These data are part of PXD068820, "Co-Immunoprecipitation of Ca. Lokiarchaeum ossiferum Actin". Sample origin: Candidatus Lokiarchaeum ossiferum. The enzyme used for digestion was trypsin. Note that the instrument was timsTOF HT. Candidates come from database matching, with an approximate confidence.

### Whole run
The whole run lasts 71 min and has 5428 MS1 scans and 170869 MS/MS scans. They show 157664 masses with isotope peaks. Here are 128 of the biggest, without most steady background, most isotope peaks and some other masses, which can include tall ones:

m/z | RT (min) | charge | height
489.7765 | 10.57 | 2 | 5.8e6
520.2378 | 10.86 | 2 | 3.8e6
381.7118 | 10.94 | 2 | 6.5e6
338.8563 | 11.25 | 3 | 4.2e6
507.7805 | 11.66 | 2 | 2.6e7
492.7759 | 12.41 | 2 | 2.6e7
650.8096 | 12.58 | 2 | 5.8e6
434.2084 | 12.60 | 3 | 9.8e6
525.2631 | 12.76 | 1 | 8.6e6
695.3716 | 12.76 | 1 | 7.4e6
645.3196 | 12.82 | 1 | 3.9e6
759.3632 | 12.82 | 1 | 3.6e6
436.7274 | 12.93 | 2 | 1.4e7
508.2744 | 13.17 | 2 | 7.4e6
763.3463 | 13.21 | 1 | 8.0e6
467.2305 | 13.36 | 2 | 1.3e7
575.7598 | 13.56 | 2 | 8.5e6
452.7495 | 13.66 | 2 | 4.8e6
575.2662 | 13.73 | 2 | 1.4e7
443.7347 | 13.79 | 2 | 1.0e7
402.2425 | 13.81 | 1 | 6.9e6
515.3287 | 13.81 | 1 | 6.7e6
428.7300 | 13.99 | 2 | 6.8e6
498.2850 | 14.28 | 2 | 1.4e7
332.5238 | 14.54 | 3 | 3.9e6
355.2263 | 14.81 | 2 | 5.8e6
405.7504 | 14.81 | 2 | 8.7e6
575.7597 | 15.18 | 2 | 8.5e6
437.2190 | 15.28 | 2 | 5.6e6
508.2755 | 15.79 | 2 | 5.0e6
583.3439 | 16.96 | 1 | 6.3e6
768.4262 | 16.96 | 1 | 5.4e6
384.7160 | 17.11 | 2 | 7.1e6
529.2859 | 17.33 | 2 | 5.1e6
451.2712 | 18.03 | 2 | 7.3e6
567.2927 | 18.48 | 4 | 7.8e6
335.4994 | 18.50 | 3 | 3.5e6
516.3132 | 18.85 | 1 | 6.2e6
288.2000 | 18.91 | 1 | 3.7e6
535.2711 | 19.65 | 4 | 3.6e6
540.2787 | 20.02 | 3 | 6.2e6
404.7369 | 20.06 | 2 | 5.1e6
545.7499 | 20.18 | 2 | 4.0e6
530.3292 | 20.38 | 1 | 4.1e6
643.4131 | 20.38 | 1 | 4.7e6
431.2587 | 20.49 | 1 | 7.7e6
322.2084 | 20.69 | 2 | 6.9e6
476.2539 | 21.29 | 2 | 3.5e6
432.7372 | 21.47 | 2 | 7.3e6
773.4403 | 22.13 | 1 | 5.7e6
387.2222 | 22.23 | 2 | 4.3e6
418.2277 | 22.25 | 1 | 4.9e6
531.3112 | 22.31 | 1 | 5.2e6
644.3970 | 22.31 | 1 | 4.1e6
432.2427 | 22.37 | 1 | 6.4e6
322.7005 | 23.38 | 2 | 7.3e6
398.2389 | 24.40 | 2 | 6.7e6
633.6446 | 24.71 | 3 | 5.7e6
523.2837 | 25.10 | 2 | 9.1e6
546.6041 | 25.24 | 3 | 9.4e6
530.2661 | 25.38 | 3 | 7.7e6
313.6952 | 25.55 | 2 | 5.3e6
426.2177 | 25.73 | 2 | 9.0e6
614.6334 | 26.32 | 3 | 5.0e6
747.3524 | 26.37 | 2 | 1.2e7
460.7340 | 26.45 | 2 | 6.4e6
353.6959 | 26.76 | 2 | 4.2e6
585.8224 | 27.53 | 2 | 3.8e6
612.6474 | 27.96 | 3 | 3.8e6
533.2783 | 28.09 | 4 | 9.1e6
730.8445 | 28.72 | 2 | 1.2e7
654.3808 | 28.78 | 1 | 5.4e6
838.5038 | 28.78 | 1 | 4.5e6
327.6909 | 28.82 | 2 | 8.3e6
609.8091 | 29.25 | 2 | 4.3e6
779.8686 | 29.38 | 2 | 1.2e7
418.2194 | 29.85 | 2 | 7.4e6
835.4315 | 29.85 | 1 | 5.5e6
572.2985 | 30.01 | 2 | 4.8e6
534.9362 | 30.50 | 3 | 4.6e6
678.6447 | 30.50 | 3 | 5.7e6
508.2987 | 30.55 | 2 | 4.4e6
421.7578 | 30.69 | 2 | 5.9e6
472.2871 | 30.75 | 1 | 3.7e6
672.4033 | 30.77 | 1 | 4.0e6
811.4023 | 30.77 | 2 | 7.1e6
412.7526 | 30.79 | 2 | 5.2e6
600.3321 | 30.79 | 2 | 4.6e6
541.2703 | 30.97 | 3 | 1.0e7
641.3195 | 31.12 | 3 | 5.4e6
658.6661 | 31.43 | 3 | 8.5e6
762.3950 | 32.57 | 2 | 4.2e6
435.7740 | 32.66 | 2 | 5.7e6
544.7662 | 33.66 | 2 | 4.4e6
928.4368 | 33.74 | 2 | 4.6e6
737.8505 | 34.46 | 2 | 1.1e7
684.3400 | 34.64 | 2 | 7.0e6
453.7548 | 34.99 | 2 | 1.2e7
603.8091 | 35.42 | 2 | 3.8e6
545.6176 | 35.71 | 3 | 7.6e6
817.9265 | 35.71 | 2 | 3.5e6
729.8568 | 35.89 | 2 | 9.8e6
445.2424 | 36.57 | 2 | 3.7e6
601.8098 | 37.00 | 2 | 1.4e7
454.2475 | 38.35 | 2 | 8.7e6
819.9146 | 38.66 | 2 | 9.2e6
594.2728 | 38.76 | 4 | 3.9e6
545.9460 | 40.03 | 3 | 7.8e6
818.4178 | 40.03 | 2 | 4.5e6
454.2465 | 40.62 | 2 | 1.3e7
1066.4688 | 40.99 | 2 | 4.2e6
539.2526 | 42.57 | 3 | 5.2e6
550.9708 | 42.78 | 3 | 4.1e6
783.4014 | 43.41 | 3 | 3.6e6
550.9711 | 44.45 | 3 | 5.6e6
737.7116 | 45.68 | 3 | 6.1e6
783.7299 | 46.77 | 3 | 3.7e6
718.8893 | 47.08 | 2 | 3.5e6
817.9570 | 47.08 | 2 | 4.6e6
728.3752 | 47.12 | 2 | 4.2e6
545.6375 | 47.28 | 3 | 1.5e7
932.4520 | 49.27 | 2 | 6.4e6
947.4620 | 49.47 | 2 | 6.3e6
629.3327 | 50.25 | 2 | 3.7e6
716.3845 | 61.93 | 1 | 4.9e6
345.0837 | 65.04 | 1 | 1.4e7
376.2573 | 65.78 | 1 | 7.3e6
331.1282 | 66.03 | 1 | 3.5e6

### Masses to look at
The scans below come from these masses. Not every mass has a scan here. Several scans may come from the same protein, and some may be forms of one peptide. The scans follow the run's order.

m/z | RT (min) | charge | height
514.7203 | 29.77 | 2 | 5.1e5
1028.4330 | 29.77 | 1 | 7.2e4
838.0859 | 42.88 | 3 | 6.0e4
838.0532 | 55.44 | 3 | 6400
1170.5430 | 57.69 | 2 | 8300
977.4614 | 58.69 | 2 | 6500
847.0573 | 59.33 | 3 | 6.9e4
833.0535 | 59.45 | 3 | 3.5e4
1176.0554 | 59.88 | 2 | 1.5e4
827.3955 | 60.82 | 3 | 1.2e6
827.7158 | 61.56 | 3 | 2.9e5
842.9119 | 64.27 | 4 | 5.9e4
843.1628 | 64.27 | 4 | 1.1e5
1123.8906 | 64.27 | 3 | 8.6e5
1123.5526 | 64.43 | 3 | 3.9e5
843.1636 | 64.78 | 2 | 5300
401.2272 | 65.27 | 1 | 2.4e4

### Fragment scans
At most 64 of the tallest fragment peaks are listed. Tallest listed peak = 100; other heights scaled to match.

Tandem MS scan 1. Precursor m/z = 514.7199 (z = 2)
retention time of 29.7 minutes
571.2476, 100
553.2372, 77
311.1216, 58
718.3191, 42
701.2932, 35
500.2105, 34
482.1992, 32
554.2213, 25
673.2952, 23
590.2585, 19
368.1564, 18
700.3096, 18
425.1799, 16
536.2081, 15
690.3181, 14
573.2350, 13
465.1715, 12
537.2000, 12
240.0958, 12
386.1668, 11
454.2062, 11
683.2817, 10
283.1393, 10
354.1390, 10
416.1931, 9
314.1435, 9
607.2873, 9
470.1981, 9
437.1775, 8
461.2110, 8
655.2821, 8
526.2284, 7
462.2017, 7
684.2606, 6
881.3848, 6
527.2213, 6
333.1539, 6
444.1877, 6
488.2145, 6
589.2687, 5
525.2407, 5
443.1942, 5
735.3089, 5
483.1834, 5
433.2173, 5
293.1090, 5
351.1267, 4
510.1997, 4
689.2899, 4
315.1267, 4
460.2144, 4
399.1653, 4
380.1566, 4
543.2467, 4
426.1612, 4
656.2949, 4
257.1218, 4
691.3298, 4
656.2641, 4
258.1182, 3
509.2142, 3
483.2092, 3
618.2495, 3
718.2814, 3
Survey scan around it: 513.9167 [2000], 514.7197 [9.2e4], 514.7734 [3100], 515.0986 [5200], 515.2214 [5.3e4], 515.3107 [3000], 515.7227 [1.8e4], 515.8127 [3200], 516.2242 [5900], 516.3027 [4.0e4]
Candidate sequences:
1) EQQNAFYE (very high)
Ion assignments: {"b2-H2O": 240.0958, "y2-H2O": 293.1090, "y2": 311.1216, "internal QNA": 314.1435, "internal NAF": 333.1539, "b3-H2O": 368.1564, "b3": 386.1668, "internal QNAF": 461.2110, "b4-H2O": 482.1992, "b4-NH3": 483.1834, "b4": 500.2105, "b5-H2O": 553.2372, "b5-NH3": 554.2213, "b5": 571.2476, "a6": 690.3181, "b6-H2O": 700.3096, "b6-NH3": 701.2932, "b6": 718.3191, "b7": 881.3848}

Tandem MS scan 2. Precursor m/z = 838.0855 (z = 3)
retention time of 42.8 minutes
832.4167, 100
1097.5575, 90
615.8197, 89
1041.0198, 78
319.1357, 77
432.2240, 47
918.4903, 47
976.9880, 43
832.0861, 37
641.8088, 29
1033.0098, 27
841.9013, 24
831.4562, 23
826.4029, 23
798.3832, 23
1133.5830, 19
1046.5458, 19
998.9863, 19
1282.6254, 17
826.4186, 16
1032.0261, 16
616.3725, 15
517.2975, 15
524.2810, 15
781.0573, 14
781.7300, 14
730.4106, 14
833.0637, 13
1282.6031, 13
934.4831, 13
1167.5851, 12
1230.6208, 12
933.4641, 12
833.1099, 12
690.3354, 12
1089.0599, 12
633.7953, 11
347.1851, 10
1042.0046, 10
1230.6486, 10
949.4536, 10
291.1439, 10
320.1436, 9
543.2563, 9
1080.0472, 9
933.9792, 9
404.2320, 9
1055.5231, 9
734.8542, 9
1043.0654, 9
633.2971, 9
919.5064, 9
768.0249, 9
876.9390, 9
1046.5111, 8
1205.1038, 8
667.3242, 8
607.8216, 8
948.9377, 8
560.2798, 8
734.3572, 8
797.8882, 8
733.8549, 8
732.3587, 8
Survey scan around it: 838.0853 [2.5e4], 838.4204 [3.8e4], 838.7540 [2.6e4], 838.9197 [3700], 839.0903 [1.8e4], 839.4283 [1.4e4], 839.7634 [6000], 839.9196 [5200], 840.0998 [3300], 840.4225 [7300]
Candidate sequences:
1) NGFIQSLKDDPSQSANLLAEAKK with a calcium ion in place of two protons (+37.947 Da) (unlocalised) (low)
Ion assignments: {"a3": 291.1439, "b3": 319.1357, "a4": 404.2320, "b4": 432.2240, "b5-NH3": 543.2563, "b5": 560.2798, "y21(3+)": 781.0573, "precursor-H2O(3+)": 832.0861, "precursor-NH3(3+)": 832.4167, "y16(2+)": 876.9390, "y17(2+)": 933.4641, "y18(2+)": 976.9880, "y19-H2O(2+)": 1032.0261, "y19(2+)": 1041.0198, "y20-NH3(2+)": 1089.0599, "y20(2+)": 1097.5575}

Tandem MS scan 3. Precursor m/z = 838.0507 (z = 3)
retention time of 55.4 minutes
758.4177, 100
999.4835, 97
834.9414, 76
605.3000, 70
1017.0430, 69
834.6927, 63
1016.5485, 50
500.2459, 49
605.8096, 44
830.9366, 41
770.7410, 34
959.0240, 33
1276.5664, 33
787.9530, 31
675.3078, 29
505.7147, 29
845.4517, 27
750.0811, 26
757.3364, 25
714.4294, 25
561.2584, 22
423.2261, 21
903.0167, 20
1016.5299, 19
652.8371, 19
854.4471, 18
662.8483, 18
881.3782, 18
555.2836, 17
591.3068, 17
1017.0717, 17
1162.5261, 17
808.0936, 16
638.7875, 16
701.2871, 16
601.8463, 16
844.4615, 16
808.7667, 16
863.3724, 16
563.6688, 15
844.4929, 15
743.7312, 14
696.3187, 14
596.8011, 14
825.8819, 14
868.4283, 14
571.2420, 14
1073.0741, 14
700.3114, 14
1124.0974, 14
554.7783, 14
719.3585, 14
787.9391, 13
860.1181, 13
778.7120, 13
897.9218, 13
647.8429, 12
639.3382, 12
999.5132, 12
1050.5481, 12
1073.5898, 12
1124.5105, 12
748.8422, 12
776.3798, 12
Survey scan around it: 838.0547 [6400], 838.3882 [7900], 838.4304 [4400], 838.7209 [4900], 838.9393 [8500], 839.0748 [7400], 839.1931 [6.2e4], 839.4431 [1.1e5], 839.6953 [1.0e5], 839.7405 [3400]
Candidate sequences:
1) EQQNAFYEILNM[Dioxidation]PNLNEEQR (low)
Ion assignments: {"y8(2+)": 500.2459, "y4": 561.2584, "b5": 571.2420, "y10(2+)": 638.7875, "y5": 675.3078, "b6-H2O": 700.3114, "b6-NH3": 701.2871, "b7-H2O": 863.3724, "b7": 881.3782, "y14(2+)": 897.9218, "y8": 999.4835, "y9": 1162.5261, "y10": 1276.5664}

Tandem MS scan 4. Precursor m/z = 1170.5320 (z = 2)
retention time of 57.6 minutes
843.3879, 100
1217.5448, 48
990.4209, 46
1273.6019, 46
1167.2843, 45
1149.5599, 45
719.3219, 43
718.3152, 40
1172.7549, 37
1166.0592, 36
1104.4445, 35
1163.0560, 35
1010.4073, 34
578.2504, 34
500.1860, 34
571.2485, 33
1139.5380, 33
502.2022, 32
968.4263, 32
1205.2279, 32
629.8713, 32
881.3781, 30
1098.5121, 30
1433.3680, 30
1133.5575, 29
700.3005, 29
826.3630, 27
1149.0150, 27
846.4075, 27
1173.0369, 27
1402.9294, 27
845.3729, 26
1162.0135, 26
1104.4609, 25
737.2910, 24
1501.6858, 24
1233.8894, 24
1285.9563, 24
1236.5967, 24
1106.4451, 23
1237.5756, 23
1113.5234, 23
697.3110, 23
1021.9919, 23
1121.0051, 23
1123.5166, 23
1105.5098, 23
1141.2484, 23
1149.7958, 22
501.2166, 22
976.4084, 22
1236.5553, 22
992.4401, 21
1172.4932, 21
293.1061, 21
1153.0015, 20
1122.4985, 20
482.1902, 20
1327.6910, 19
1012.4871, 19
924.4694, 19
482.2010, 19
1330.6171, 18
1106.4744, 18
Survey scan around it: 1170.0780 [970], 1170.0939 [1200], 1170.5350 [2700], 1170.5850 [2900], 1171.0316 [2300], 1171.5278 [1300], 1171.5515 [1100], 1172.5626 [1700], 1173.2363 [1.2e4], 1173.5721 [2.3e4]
Compared with scan 1, the neutral mass is about 1311.62 Da heavier. Recurring here: scan 1's b5, b6 and b7.
Candidate sequences:
1) EQQNAFYEILNM[Oxidation]PNLNEEQ (high)
Ion assignments: {"b4-H2O": 482.2010, "b5": 571.2485, "internal PNLNEE": 697.3110, "b6-H2O": 700.3005, "b6": 718.3152, "y7-NH3": 826.3630, "y7": 843.3879, "b7": 881.3781, "y8": 990.4209, "b8": 1010.4073, "y9": 1104.4609, "b9-H2O": 1105.5098, "b9-NH3": 1106.4744, "b9": 1123.5166, "precursor-NH3(2+)": 1162.0135, "y10": 1217.5448, "b10": 1236.5967, "y11": 1330.6171}

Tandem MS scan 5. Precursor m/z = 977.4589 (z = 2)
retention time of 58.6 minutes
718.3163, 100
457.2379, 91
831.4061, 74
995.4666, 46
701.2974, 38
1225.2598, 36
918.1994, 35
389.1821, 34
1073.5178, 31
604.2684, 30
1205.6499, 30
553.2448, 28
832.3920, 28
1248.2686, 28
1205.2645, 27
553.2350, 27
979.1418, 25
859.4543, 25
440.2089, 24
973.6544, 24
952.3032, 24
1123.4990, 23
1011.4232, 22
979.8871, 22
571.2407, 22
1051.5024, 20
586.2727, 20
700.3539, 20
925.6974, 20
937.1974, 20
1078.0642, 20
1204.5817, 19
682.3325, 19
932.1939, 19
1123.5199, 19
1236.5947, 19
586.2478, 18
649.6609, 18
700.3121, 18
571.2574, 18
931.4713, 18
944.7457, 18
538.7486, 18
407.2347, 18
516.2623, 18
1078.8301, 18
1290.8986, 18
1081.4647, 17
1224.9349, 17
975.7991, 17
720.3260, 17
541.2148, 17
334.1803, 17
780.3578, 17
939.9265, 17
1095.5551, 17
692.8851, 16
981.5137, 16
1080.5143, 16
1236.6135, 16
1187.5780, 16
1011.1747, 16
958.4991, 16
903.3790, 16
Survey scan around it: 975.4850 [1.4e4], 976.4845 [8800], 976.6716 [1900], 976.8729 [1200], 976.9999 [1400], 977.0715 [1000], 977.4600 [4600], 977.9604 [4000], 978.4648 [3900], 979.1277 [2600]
Relative to scan 4, the neutral mass is about 386.15 Da lighter. Recurring here: scan 4's b5, b6, b9 and b10. Moved by the same mass: that scan's y7 to 457.2379 (y4 here), y8 to 604.2684 (y5 here), y10 to 831.4061 (y7 here).
Candidate sequences:
1) EQQNAFYEILNM[Oxidation]PNLN (high)
Ion assignments: {"y4-NH3": 440.2089, "y4": 457.2379, "b5-H2O": 553.2350, "b5": 571.2407, "y5": 604.2684, "b6-H2O": 700.3121, "b6-NH3": 701.2974, "b6": 718.3163, "y7": 831.4061, "y9": 1073.5178, "b9": 1123.4990, "b10": 1236.5947}

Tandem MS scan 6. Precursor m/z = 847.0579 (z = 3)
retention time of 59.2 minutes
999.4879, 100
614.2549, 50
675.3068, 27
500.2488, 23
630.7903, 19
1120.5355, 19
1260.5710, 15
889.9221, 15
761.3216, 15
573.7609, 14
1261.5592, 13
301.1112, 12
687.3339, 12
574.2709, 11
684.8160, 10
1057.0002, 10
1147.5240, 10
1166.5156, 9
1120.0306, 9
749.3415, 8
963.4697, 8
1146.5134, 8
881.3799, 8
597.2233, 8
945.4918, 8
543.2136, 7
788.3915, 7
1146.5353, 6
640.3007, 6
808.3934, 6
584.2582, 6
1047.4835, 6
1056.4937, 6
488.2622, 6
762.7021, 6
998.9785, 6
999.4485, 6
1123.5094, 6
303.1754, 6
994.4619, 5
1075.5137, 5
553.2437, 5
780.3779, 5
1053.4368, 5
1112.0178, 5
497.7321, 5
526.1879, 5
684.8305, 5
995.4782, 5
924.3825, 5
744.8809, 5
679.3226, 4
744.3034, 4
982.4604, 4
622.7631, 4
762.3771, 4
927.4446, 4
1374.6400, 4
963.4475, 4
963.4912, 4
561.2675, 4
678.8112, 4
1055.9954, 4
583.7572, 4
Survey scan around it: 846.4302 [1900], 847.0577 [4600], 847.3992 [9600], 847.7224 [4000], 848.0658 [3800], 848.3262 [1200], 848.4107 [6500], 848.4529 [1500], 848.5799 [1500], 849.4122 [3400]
Candidate sequences:
1) [Carbamyl]-EQQNAFYEILNM[Oxidation]PNLNEEQR (moderate)
Ion assignments: {"b2": 301.1112, "y2": 303.1754, "y8(2+)": 500.2488, "b4-NH3": 526.1879, "b4": 543.2136, "y4": 561.2675, "y9(2+)": 573.7609, "b5-NH3": 597.2233, "b5": 614.2549, "y10(2+)": 630.7903, "y5": 675.3068, "y11-NH3(2+)": 678.8112, "y11(2+)": 687.3339, "b6-NH3": 744.3034, "b6": 761.3216, "y6": 788.3915, "y13(2+)": 808.3934, "y14(2+)": 889.9221, "b7": 924.3825, "y15(2+)": 963.4475, "y8-NH3": 982.4604, "y16(2+)": 998.9785, "y8": 999.4879, "y17-NH3(2+)": 1047.4835, "b8": 1053.4368, "y17(2+)": 1055.9954, "y17(2+) iso1": 1056.4937, "y17(2+) iso2": 1057.0002, "y18(2+)": 1120.0306, "y18(2+) iso1": 1120.5355, "y9": 1146.5134, "y9 iso1": 1147.5240, "b9": 1166.5156, "y10": 1260.5710}

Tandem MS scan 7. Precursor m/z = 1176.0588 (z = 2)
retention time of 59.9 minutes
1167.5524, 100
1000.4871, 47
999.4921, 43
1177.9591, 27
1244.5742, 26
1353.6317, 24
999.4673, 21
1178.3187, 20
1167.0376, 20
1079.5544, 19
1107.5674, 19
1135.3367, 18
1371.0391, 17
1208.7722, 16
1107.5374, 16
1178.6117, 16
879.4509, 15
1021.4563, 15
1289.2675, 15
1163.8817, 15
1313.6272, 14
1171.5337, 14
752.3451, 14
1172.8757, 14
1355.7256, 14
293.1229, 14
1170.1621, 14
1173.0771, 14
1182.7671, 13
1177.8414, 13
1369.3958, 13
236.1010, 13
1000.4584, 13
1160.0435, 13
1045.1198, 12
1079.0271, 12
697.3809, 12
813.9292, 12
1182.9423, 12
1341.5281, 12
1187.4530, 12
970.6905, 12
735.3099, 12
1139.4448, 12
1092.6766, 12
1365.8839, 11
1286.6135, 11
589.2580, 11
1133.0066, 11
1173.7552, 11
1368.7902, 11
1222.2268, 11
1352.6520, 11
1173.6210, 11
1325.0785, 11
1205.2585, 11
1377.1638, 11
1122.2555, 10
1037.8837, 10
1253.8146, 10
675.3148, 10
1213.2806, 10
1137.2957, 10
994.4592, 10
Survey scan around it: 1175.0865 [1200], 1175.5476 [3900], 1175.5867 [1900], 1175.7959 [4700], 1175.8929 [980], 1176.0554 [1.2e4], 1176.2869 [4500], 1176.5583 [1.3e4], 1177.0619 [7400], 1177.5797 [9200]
Candidate sequences: not identified

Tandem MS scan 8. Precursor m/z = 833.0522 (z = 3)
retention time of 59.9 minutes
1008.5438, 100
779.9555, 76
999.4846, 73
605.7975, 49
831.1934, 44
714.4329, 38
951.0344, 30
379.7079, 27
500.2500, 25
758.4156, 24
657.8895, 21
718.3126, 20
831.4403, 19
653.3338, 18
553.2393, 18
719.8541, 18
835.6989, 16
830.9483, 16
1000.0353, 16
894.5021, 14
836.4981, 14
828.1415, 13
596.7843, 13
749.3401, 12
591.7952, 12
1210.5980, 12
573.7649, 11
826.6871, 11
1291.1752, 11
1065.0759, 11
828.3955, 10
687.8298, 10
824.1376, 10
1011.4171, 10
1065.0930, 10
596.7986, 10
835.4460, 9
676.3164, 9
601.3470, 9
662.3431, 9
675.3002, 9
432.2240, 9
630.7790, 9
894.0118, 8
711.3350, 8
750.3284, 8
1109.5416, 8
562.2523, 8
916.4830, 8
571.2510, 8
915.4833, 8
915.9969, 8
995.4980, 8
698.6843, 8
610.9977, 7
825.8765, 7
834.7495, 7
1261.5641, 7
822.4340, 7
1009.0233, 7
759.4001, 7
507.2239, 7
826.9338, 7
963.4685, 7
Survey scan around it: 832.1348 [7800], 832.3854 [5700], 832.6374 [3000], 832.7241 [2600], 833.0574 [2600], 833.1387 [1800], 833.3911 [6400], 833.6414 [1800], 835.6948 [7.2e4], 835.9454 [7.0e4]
Candidate sequences:
1) EQQNAFYEILN[Deamidated]M[Oxidation]PNLNEEQR (low)
2) EQQNAFYEILNM[Oxidation]PNLNEEQR at M+1 (low)
A deamidated peptide is hard to tell from a heavier isotope of the unmodified one.
Ion assignments (top candidate): {"y3": 432.2240, "y8(2+)": 500.2500, "b5-H2O": 553.2393, "b5": 571.2510, "y9(2+)": 573.7649, "y5": 675.3002, "y11(2+)": 687.8298, "b6": 718.3126, "y8": 999.4846, "y10": 1261.5641}

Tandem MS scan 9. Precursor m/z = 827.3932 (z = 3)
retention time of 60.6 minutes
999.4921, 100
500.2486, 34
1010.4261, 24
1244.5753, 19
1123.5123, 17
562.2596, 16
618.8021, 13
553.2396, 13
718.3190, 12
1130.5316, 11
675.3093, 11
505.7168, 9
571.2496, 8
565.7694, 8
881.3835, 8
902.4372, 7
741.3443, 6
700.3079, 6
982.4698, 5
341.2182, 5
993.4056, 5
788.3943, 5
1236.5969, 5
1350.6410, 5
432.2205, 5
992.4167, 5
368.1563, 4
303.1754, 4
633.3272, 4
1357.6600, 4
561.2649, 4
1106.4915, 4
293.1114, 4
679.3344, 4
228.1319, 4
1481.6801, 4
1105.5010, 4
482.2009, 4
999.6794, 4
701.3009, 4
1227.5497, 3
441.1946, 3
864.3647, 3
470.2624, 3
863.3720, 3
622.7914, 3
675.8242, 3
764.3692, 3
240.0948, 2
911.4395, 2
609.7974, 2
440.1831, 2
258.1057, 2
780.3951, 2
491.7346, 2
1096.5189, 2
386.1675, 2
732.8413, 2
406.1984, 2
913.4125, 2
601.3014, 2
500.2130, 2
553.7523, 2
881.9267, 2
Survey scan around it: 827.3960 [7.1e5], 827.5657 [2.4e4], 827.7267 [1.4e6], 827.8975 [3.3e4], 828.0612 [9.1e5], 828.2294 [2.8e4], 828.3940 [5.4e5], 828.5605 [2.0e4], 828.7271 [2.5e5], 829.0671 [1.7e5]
Relative to scan 1, this peptide measures about 1451.73 Da heavier. Shared peaks include scan 1's b3, b4, b5, b6 and b7.
Candidate sequences:
1) EQQNAFYEILNMPNLNEEQR (very high)
Ion assignments: {"y2": 303.1754, "internal ILN": 341.2182, "b3-H2O": 368.1563, "b3": 386.1675, "internal YEI": 406.1984, "y3": 432.2205, "internal FYE": 440.1831, "internal EILN": 470.2624, "b4-H2O": 482.2009, "y8-NH3(2+)": 491.7346, "b4": 500.2130, "y8(2+)": 500.2486, "b5-H2O": 553.2396, "y4": 561.2649, "y9(2+)": 565.7694, "b5": 571.2496, "y10(2+)": 622.7914, "y5": 675.3093, "y11(2+)": 679.3344, "b6-H2O": 700.3079, "b6": 718.3190, "y6": 788.3943, "b7-H2O": 863.3720, "b7-NH3": 864.3647, "b7": 881.3835, "y14(2+)": 881.9267, "y7": 902.4372, "y8-NH3": 982.4698, "b8-H2O": 992.4167, "b8-NH3": 993.4056, "y8": 999.4921, "b8": 1010.4261, "b9-H2O": 1105.5010, "b9-NH3": 1106.4915, "b9": 1123.5123, "y9": 1130.5316, "y10-NH3": 1227.5497, "b10": 1236.5969, "y10": 1244.5753, "b11": 1350.6410, "y11": 1357.6600, "b12": 1481.6801}

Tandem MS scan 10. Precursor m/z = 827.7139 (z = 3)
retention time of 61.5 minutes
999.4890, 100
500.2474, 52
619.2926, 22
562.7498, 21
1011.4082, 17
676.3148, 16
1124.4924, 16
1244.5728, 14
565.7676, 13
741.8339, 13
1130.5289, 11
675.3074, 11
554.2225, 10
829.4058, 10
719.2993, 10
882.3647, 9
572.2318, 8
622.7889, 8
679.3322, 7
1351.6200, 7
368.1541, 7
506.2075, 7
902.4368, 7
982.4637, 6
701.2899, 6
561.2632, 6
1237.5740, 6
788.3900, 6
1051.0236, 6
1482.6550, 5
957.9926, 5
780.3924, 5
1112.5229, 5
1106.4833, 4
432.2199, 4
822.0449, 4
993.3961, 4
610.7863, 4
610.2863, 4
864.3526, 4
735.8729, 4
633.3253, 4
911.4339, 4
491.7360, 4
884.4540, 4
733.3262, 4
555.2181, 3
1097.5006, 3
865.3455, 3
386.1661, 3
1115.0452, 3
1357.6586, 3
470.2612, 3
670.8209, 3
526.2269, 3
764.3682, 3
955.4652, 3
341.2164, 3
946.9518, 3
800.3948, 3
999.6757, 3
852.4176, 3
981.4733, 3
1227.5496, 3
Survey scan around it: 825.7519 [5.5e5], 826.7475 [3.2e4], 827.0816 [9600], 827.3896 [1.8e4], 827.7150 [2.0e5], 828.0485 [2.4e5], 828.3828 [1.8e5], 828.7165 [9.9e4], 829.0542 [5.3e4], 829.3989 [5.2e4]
Relative to scan 9, this peptide measures about 0.96 Da heavier. The peaks in common include that scan's y8, y8(2+), y9, y9(2+), y10, y10(2+), y11 and y11(2+). Shifted by that mass: scan 9's b7 to 882.3647, b8 to 1011.4082, b9 to 1124.4924, b10 to 1237.5740, b11 to 1351.6200.
Candidate sequences:
1) EQQN[Deamidated]AFYEILNMPNLNEEQR (high)
Ion assignments: {"internal ILN": 341.2164, "b3-H2O": 368.1541, "b3": 386.1661, "y3": 432.2199, "internal EILN": 470.2612, "y8-NH3(2+)": 491.7360, "y8(2+)": 500.2474, "b5-H2O": 554.2225, "y4": 561.2632, "y9(2+)": 565.7676, "b5": 572.2318, "y10(2+)": 622.7889, "y11-NH3(2+)": 670.8209, "y5": 675.3074, "y11(2+)": 679.3322, "b6-H2O": 701.2899, "b6": 719.2993, "y12(2+)": 735.8729, "y6": 788.3900, "y13(2+)": 800.3948, "precursor-NH3(3+)": 822.0449, "b7-H2O": 864.3526, "b7-NH3": 865.3455, "b7": 882.3647, "y7": 902.4368, "y15-NH3(2+)": 946.9518, "y15(2+)": 955.4652, "y8-H2O": 981.4733, "y8-NH3": 982.4637, "b8-H2O": 993.3961, "y8": 999.4890, "b8": 1011.4082, "b9-H2O": 1106.4833, "y18(2+)": 1112.5229, "b9": 1124.4924, "y9": 1130.5289, "y10-NH3": 1227.5496, "b10": 1237.5740, "y10": 1244.5728, "b11": 1351.6200, "y11": 1357.6586, "b12": 1482.6550}

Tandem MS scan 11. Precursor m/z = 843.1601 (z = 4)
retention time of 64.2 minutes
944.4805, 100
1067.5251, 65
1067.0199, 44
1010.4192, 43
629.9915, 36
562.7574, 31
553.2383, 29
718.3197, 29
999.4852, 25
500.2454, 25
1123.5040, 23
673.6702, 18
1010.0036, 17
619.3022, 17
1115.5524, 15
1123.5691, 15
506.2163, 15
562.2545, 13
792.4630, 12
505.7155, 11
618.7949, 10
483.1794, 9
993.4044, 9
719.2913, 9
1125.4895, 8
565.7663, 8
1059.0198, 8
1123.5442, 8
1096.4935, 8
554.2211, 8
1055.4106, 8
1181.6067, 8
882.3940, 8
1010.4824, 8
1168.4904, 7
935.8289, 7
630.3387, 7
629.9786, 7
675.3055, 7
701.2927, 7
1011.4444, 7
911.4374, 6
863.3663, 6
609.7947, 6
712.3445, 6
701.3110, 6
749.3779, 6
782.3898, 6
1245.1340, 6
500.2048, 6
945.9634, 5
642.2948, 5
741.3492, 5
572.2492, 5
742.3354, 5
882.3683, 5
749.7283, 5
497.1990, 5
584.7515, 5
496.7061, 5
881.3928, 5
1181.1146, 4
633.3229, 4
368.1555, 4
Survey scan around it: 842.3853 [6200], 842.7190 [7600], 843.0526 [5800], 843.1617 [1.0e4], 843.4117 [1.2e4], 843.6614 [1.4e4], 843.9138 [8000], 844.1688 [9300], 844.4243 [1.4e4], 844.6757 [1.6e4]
Candidate sequences:
1) EQQNAFYEILNMPNLNEEQ[Deamidated]RNGFIQSLK at M+1 (low)
2) EQQNAFYEILN[Deamidated]MPNLNEEQRN[Deamidated]GFIQSLK (very low)
Ion assignments (top candidate): {"b3-H2O": 368.1555, "b4-NH3": 483.1794, "b4": 500.2048, "b5-H2O": 553.2383, "b5-NH3": 554.2211, "y16(3+)": 629.9915, "y17(3+)": 673.6702, "b6-NH3": 701.2927, "b6": 718.3197, "y19(3+)": 749.3779, "y13(2+)": 782.3898, "y7": 792.4630, "b7-H2O": 863.3663, "y16(2+)": 944.4805, "b8-NH3": 993.4044, "y17(2+)": 1010.0036, "b8": 1010.4192, "y18(2+)": 1067.0199, "y18(2+) iso1": 1067.5251, "b9": 1123.5040, "precursor(3+)": 1123.5442, "y19(2+)": 1123.5691}

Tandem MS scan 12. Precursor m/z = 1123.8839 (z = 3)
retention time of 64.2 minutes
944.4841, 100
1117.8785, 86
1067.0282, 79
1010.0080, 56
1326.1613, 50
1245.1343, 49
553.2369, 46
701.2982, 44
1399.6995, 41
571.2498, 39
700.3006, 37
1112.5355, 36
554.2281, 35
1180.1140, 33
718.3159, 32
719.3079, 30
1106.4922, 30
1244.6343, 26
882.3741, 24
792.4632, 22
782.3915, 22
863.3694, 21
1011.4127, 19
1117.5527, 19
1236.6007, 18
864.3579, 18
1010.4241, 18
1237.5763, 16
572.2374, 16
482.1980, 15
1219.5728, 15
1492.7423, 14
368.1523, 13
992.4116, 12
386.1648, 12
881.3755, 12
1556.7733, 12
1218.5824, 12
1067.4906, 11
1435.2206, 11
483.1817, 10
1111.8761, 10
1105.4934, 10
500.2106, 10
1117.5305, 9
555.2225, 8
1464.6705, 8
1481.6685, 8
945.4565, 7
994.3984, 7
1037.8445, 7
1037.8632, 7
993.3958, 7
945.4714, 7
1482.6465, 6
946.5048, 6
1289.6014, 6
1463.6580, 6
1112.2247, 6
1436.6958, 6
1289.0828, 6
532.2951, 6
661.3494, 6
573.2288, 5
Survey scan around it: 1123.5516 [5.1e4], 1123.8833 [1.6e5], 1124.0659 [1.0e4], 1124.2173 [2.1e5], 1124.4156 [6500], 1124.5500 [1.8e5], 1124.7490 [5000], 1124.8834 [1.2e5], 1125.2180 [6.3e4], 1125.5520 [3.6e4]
Candidate sequences:
1) EQQNAFYEILNMPNLNEEQRN[Deamidated]GFIQSLK at M+1 (high)
Ion assignments: {"b3-H2O": 368.1523, "b3": 386.1648, "b4-H2O": 482.1980, "b4-NH3": 483.1817, "b4": 500.2106, "y9(2+)": 532.2951, "b5-H2O": 553.2369, "b5-NH3": 554.2281, "b5": 571.2498, "b6-H2O": 700.3006, "b6-NH3": 701.2982, "b6": 718.3159, "y13(2+)": 782.3915, "y7": 792.4632, "b7-H2O": 863.3694, "b7-NH3": 864.3579, "b7": 881.3755, "b7 iso1": 882.3741, "y16(2+)": 944.4841, "b8-H2O": 992.4116, "b8-NH3": 993.3958, "b8-NH3 iso1": 994.3984, "y17(2+)": 1010.0080, "b8": 1010.4241, "y26(3+)": 1037.8445, "y18(2+)": 1067.0282, "b9-H2O": 1105.4934, "b9-NH3": 1106.4922, "precursor-H2O(3+)": 1117.5527, "precursor-NH3(3+)": 1117.8785, "y20(2+)": 1180.1140, "b10-H2O": 1218.5824, "b10-NH3": 1219.5728, "b10": 1236.6007, "y21(2+)": 1244.6343, "y21(2+) iso1": 1245.1343, "b21(2+)": 1289.0828, "y22(2+)": 1326.1613, "y23(2+)": 1399.6995, "y24(2+)": 1435.2206, "b12-H2O": 1463.6580, "b12-NH3": 1464.6705, "b12": 1481.6685}

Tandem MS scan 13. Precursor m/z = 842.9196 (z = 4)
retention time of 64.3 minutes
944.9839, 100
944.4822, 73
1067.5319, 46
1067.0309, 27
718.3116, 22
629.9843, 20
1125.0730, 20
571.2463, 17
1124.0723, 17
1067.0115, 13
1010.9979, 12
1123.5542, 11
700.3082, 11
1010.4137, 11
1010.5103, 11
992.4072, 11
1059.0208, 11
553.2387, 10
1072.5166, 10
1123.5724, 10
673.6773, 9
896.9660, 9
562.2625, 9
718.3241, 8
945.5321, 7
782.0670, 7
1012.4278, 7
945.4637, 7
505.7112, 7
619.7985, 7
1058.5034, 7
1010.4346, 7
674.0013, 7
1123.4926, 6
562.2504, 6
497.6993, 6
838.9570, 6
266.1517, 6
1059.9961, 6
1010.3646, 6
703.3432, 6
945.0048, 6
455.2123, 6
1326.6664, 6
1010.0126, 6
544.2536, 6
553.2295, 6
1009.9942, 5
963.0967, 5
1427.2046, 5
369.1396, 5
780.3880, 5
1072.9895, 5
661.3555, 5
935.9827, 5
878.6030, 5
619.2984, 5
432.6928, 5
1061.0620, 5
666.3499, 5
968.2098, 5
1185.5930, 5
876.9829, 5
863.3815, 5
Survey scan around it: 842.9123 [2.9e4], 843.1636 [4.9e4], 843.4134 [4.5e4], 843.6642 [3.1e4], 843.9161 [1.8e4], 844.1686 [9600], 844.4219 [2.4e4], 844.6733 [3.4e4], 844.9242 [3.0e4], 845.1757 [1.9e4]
Relative to scan 9, the neutral mass is about 888.49 Da heavier. Shared peaks include scan 9's b5, b6, b8 and b9. Moved by the same mass, divided by the ion's charge: scan 9's y8(2+) to 944.4822 (y16(2+) here), y9(2+) to 1009.9942 (y17(2+) here), y10(2+) to 1067.0309 (y18(2+) here), y11(2+) to 1123.5724 (y19(2+) here).
Candidate sequences:
1) EQQNAFYEILNMPNLNEEQRN[Deamidated]GFIQSLK (low)
2) EQQNAFYEILNMPN[Deamidated]LNEEQRNGFIQSLK (very low)
3) EQQNAFYEILNMPNLN[Deamidated]EEQRNGFIQSLK (very low)
4) EQQNAFYEILNMPNLNEEQRNGFIQ[Deamidated]SLK (very low)
Too few site-determining ions to place the modification firmly.
Ion assignments (top candidate): {"b3-NH3": 369.1396, "b5-H2O": 553.2387, "b5": 571.2463, "y16(3+)": 629.9843, "y17(3+)": 673.6773, "b6-H2O": 700.3082, "b6": 718.3116, "b7-H2O": 863.3815, "y16-NH3(2+)": 935.9827, "y16(2+)": 944.4822, "y16(2+) iso1": 944.9839, "b8-H2O": 992.4072, "y17(2+)": 1009.9942, "b8": 1010.4137, "y18-NH3(2+)": 1058.5034, "y18(2+)": 1067.0309, "y18(2+) iso1": 1067.5319, "b9": 1123.4926, "y19(2+)": 1123.5724, "y19(2+) iso1": 1124.0723}

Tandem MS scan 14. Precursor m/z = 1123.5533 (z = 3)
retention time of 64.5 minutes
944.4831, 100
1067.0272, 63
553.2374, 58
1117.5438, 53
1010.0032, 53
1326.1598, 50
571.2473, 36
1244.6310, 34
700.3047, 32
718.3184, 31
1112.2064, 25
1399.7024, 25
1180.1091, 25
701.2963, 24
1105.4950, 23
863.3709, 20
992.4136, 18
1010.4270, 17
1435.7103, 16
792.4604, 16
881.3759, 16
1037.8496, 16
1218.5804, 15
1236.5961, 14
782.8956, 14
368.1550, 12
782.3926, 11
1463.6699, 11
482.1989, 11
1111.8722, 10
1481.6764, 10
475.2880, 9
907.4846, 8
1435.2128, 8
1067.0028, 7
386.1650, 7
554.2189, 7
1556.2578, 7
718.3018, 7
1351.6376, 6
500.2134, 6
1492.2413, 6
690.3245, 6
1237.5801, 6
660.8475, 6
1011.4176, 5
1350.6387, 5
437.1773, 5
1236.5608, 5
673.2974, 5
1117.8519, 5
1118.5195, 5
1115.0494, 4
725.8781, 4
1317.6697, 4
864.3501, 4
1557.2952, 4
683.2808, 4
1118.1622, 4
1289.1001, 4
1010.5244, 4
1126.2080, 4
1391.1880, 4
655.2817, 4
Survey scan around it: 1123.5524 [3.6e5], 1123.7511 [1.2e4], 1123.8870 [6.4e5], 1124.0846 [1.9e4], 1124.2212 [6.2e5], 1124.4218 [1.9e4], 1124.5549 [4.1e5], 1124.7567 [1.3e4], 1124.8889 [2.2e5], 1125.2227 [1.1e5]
Against scan 9, the neutral mass is about 888.48 Da heavier. The peaks in common include that scan's b4, b5, b6, b7, b8, b10, b11 and b12. Shifted by that mass, divided by the ion's charge: scan 9's y8(2+) to 944.4831 (y16(2+) here), y9(2+) to 1010.0032 (y17(2+) here), y10(2+) to 1067.0272 (y18(2+) here), y14(2+) to 1326.1598 (y22(2+) here).
Candidate sequences:
1) EQQNAFYEILNMPNLNEEQRN[Deamidated]GFIQSLK (very high)
Ion assignments: {"b3-H2O": 368.1550, "b3": 386.1650, "y4": 475.2880, "b4-H2O": 482.1989, "b4": 500.2134, "b5-H2O": 553.2374, "b5-NH3": 554.2189, "b5": 571.2473, "y11(2+)": 660.8475, "a6": 690.3245, "b6-H2O": 700.3047, "b6-NH3": 701.2963, "b6": 718.3184, "y13(2+)": 782.3926, "y13(2+) iso1": 782.8956, "y7": 792.4604, "b7-H2O": 863.3709, "b7-NH3": 864.3501, "b7": 881.3759, "y8": 907.4846, "y16(2+)": 944.4831, "b8-H2O": 992.4136, "y17(2+)": 1010.0032, "b8": 1010.4270, "y26(3+)": 1037.8496, "y18(2+)": 1067.0272, "b9-H2O": 1105.4950, "y19-NH3(2+)": 1115.0494, "precursor-H2O(3+)": 1117.5438, "precursor-NH3(3+)": 1117.8519, "y20(2+)": 1180.1091, "b10-H2O": 1218.5804, "b10": 1236.5961, "y21(2+)": 1244.6310, "b21(2+)": 1289.1001, "y22-NH3(2+)": 1317.6697, "y22(2+)": 1326.1598, "b11": 1350.6387, "b11 iso1": 1351.6376, "y23-NH3(2+)": 1391.1880, "y23(2+)": 1399.7024, "y24(2+)": 1435.2128, "y24(2+) iso1": 1435.7103, "b12-H2O": 1463.6699, "b12": 1481.6764, "y25(2+)": 1492.2413, "y26(2+)": 1556.2578}

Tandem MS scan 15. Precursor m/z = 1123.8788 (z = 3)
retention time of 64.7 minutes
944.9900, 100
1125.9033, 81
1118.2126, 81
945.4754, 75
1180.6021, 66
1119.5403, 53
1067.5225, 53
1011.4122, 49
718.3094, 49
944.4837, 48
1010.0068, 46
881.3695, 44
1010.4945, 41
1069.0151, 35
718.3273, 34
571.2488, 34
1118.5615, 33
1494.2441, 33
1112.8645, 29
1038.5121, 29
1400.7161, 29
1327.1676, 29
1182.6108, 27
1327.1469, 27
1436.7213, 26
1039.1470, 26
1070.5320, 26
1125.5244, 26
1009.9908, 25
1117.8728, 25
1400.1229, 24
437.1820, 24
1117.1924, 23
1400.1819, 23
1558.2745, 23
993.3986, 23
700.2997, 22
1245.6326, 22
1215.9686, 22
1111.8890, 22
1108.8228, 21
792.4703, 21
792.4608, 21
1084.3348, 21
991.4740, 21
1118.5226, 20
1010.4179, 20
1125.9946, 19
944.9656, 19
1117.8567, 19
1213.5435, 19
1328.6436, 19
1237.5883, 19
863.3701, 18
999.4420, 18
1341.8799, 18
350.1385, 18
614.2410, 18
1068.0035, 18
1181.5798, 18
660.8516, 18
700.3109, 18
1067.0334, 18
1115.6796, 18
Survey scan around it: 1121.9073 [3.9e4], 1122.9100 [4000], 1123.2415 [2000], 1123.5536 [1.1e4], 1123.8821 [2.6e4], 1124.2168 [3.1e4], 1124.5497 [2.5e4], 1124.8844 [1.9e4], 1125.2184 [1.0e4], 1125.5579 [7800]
Relative to scan 14, this peptide measures about 0.98 Da heavier. Shared peaks include scan 14's b5, b6, b7, b8, y7, y11(2+), y16(2+) and y17(2+). Moved by the same mass, divided by the ion's charge: that scan's y18(2+) to 1067.5225, y20(2+) to 1180.6021, y23(2+) to 1400.1819.
Candidate sequences:
1) EQQNAFYEILN[Deamidated]MPNLNEEQRN[Deamidated]GFIQSLK (low)
2) EQQNAFYEILNMPN[Deamidated]LNEEQRN[Deamidated]GFIQSLK (very low)
3) EQQNAFYEILNMPNLN[Deamidated]EEQRN[Deamidated]GFIQSLK (very low)
4) EQQNAFYEILN[Deamidated]MPNLNEEQ[Deamidated]RNGFIQSLK (very low)
Too few site-determining ions to place the modification firmly.
Ion assignments (top candidate): {"b5": 571.2488, "y11(2+)": 660.8516, "b6-H2O": 700.2997, "b6": 718.3094, "y7": 792.4608, "b7-H2O": 863.3701, "b7": 881.3695, "y16(2+)": 944.4837, "y16(2+) iso1": 944.9900, "b8-NH3": 993.3986, "y17(2+)": 1010.0068, "b8": 1010.4179, "y18(2+)": 1067.5225, "precursor-H2O(3+)": 1117.8728, "precursor-NH3(3+)": 1118.2126, "y20(2+)": 1180.6021, "y23(2+)": 1400.1819}

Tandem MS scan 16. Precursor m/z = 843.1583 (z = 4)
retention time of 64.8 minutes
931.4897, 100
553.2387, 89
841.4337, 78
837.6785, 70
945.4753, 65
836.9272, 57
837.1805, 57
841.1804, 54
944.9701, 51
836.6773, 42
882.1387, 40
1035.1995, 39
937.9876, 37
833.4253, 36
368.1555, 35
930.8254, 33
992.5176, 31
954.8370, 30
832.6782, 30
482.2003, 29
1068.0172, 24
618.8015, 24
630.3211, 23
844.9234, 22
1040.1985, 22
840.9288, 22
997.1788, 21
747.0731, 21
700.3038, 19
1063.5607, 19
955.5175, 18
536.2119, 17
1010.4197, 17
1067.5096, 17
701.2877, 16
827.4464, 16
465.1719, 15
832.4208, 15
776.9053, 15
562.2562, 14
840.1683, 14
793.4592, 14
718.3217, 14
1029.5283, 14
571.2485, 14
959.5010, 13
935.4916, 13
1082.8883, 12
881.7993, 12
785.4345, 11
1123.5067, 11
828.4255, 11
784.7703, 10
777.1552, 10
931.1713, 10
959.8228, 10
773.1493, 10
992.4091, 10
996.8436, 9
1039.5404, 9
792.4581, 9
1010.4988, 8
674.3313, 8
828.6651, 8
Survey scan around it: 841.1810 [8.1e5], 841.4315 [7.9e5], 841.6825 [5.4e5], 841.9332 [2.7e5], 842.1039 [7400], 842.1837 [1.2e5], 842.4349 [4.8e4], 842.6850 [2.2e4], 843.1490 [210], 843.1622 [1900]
Candidate sequences:
1) EQQNAFYEILNMPN[Deamidated]LNEEQRN[Deamidated]GFIQSLK (very low)
2) EQQNAFYEILNMPNLNEEQ[Deamidated]RN[Deamidated]GFIQSLK (very low)
3) EQQNAFYEILNMPNLN[Deamidated]EEQRN[Deamidated]GFIQSLK (very low)
4) EQQNAFYEILNMPNLNEEQRN[Deamidated]GFIQ[Deamidated]SLK (very low)
Too few site-determining ions to place the modification firmly.
Ion assignments (top candidate): {"b3-H2O": 368.1555, "b4-H2O": 482.2003, "b5-H2O": 553.2387, "b5": 571.2485, "y16(3+)": 630.3211, "b6-H2O": 700.3038, "b6-NH3": 701.2877, "b6": 718.3217, "y7": 792.4581, "y16(2+)": 944.9701, "y16(2+) iso1": 945.4753, "b8-H2O": 992.4091, "b8": 1010.4197, "y17(2+)": 1010.4988, "y18(2+)": 1067.5096, "y18(2+) iso1": 1068.0172, "b9": 1123.5067}

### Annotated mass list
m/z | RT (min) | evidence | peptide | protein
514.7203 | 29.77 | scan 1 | EQQNAFYE | spa of Staphylococcus aureus, a contaminant
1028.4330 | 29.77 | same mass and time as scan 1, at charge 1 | EQQNAFYE | spa of Staphylococcus aureus, a contaminant
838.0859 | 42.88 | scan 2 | NGFIQSLKDDPSQSANLLAEAKK + a calcium ion in place of two protons (+37.947 Da) (site open) (only a guess) | spa of Staphylococcus aureus, a contaminant, if the peptide is right
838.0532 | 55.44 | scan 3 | EQQNAFYEILNM[Dioxidation]PNLNEEQR (only a guess) | spa of Staphylococcus aureus, a contaminant, if the peptide is right
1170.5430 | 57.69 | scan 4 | EQQNAFYEILNM[Oxidation]PNLNEEQ | spa of Staphylococcus aureus, a contaminant
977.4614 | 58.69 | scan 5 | EQQNAFYEILNM[Oxidation]PNLN | spa of Staphylococcus aureus, a contaminant
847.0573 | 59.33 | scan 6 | [Carbamyl]-EQQNAFYEILNM[Oxidation]PNLNEEQR (uncertain) | spa of Staphylococcus aureus, a contaminant, if the peptide is right
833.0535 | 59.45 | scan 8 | EQQNAFYEILN[Deamidated]M[Oxidation]PNLNEEQR (uncertain) | spa of Staphylococcus aureus, a contaminant
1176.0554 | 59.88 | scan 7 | unlabelled | -
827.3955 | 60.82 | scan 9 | EQQNAFYEILNMPNLNEEQR | spa of Staphylococcus aureus, a contaminant
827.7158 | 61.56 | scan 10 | EQQN[Deamidated]AFYEILNMPNLNEEQR | spa of Staphylococcus aureus, a contaminant
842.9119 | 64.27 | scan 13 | EQQNAFYEILNMPNLNEEQRN[Deamidated]GFIQSLK (uncertain) | spa of Staphylococcus aureus, a contaminant, if the peptide is right
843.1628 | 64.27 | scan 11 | EQQNAFYEILNMPNLNEEQ[Deamidated]RNGFIQSLK at M+1 (uncertain) | spa of Staphylococcus aureus, a contaminant, if the peptide is right
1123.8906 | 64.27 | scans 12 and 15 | EQQNAFYEILNMPNLNEEQRN[Deamidated]GFIQSLK at M+1 | spa of Staphylococcus aureus, a contaminant
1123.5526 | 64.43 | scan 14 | EQQNAFYEILNMPNLNEEQRN[Deamidated]GFIQSLK | spa of Staphylococcus aureus, a contaminant
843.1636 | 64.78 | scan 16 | EQQNAFYEILNMPN[Deamidated]LNEEQRN[Deamidated]GFIQSLK (only a guess) | spa of Staphylococcus aureus, a contaminant, if the peptide is right
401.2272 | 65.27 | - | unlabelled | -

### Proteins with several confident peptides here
- Scans 1, 4, 5, 8, 9, 10, 12 and 14: 5 peptides of Immunoglobulin G-binding protein A (spa, P38507, Staphylococcus aureus), a common contaminant. These scans cover residues 161-188 of its 508 residues. Scans 2, 3, 6, 11, 13, 15 and 16 may belong here too.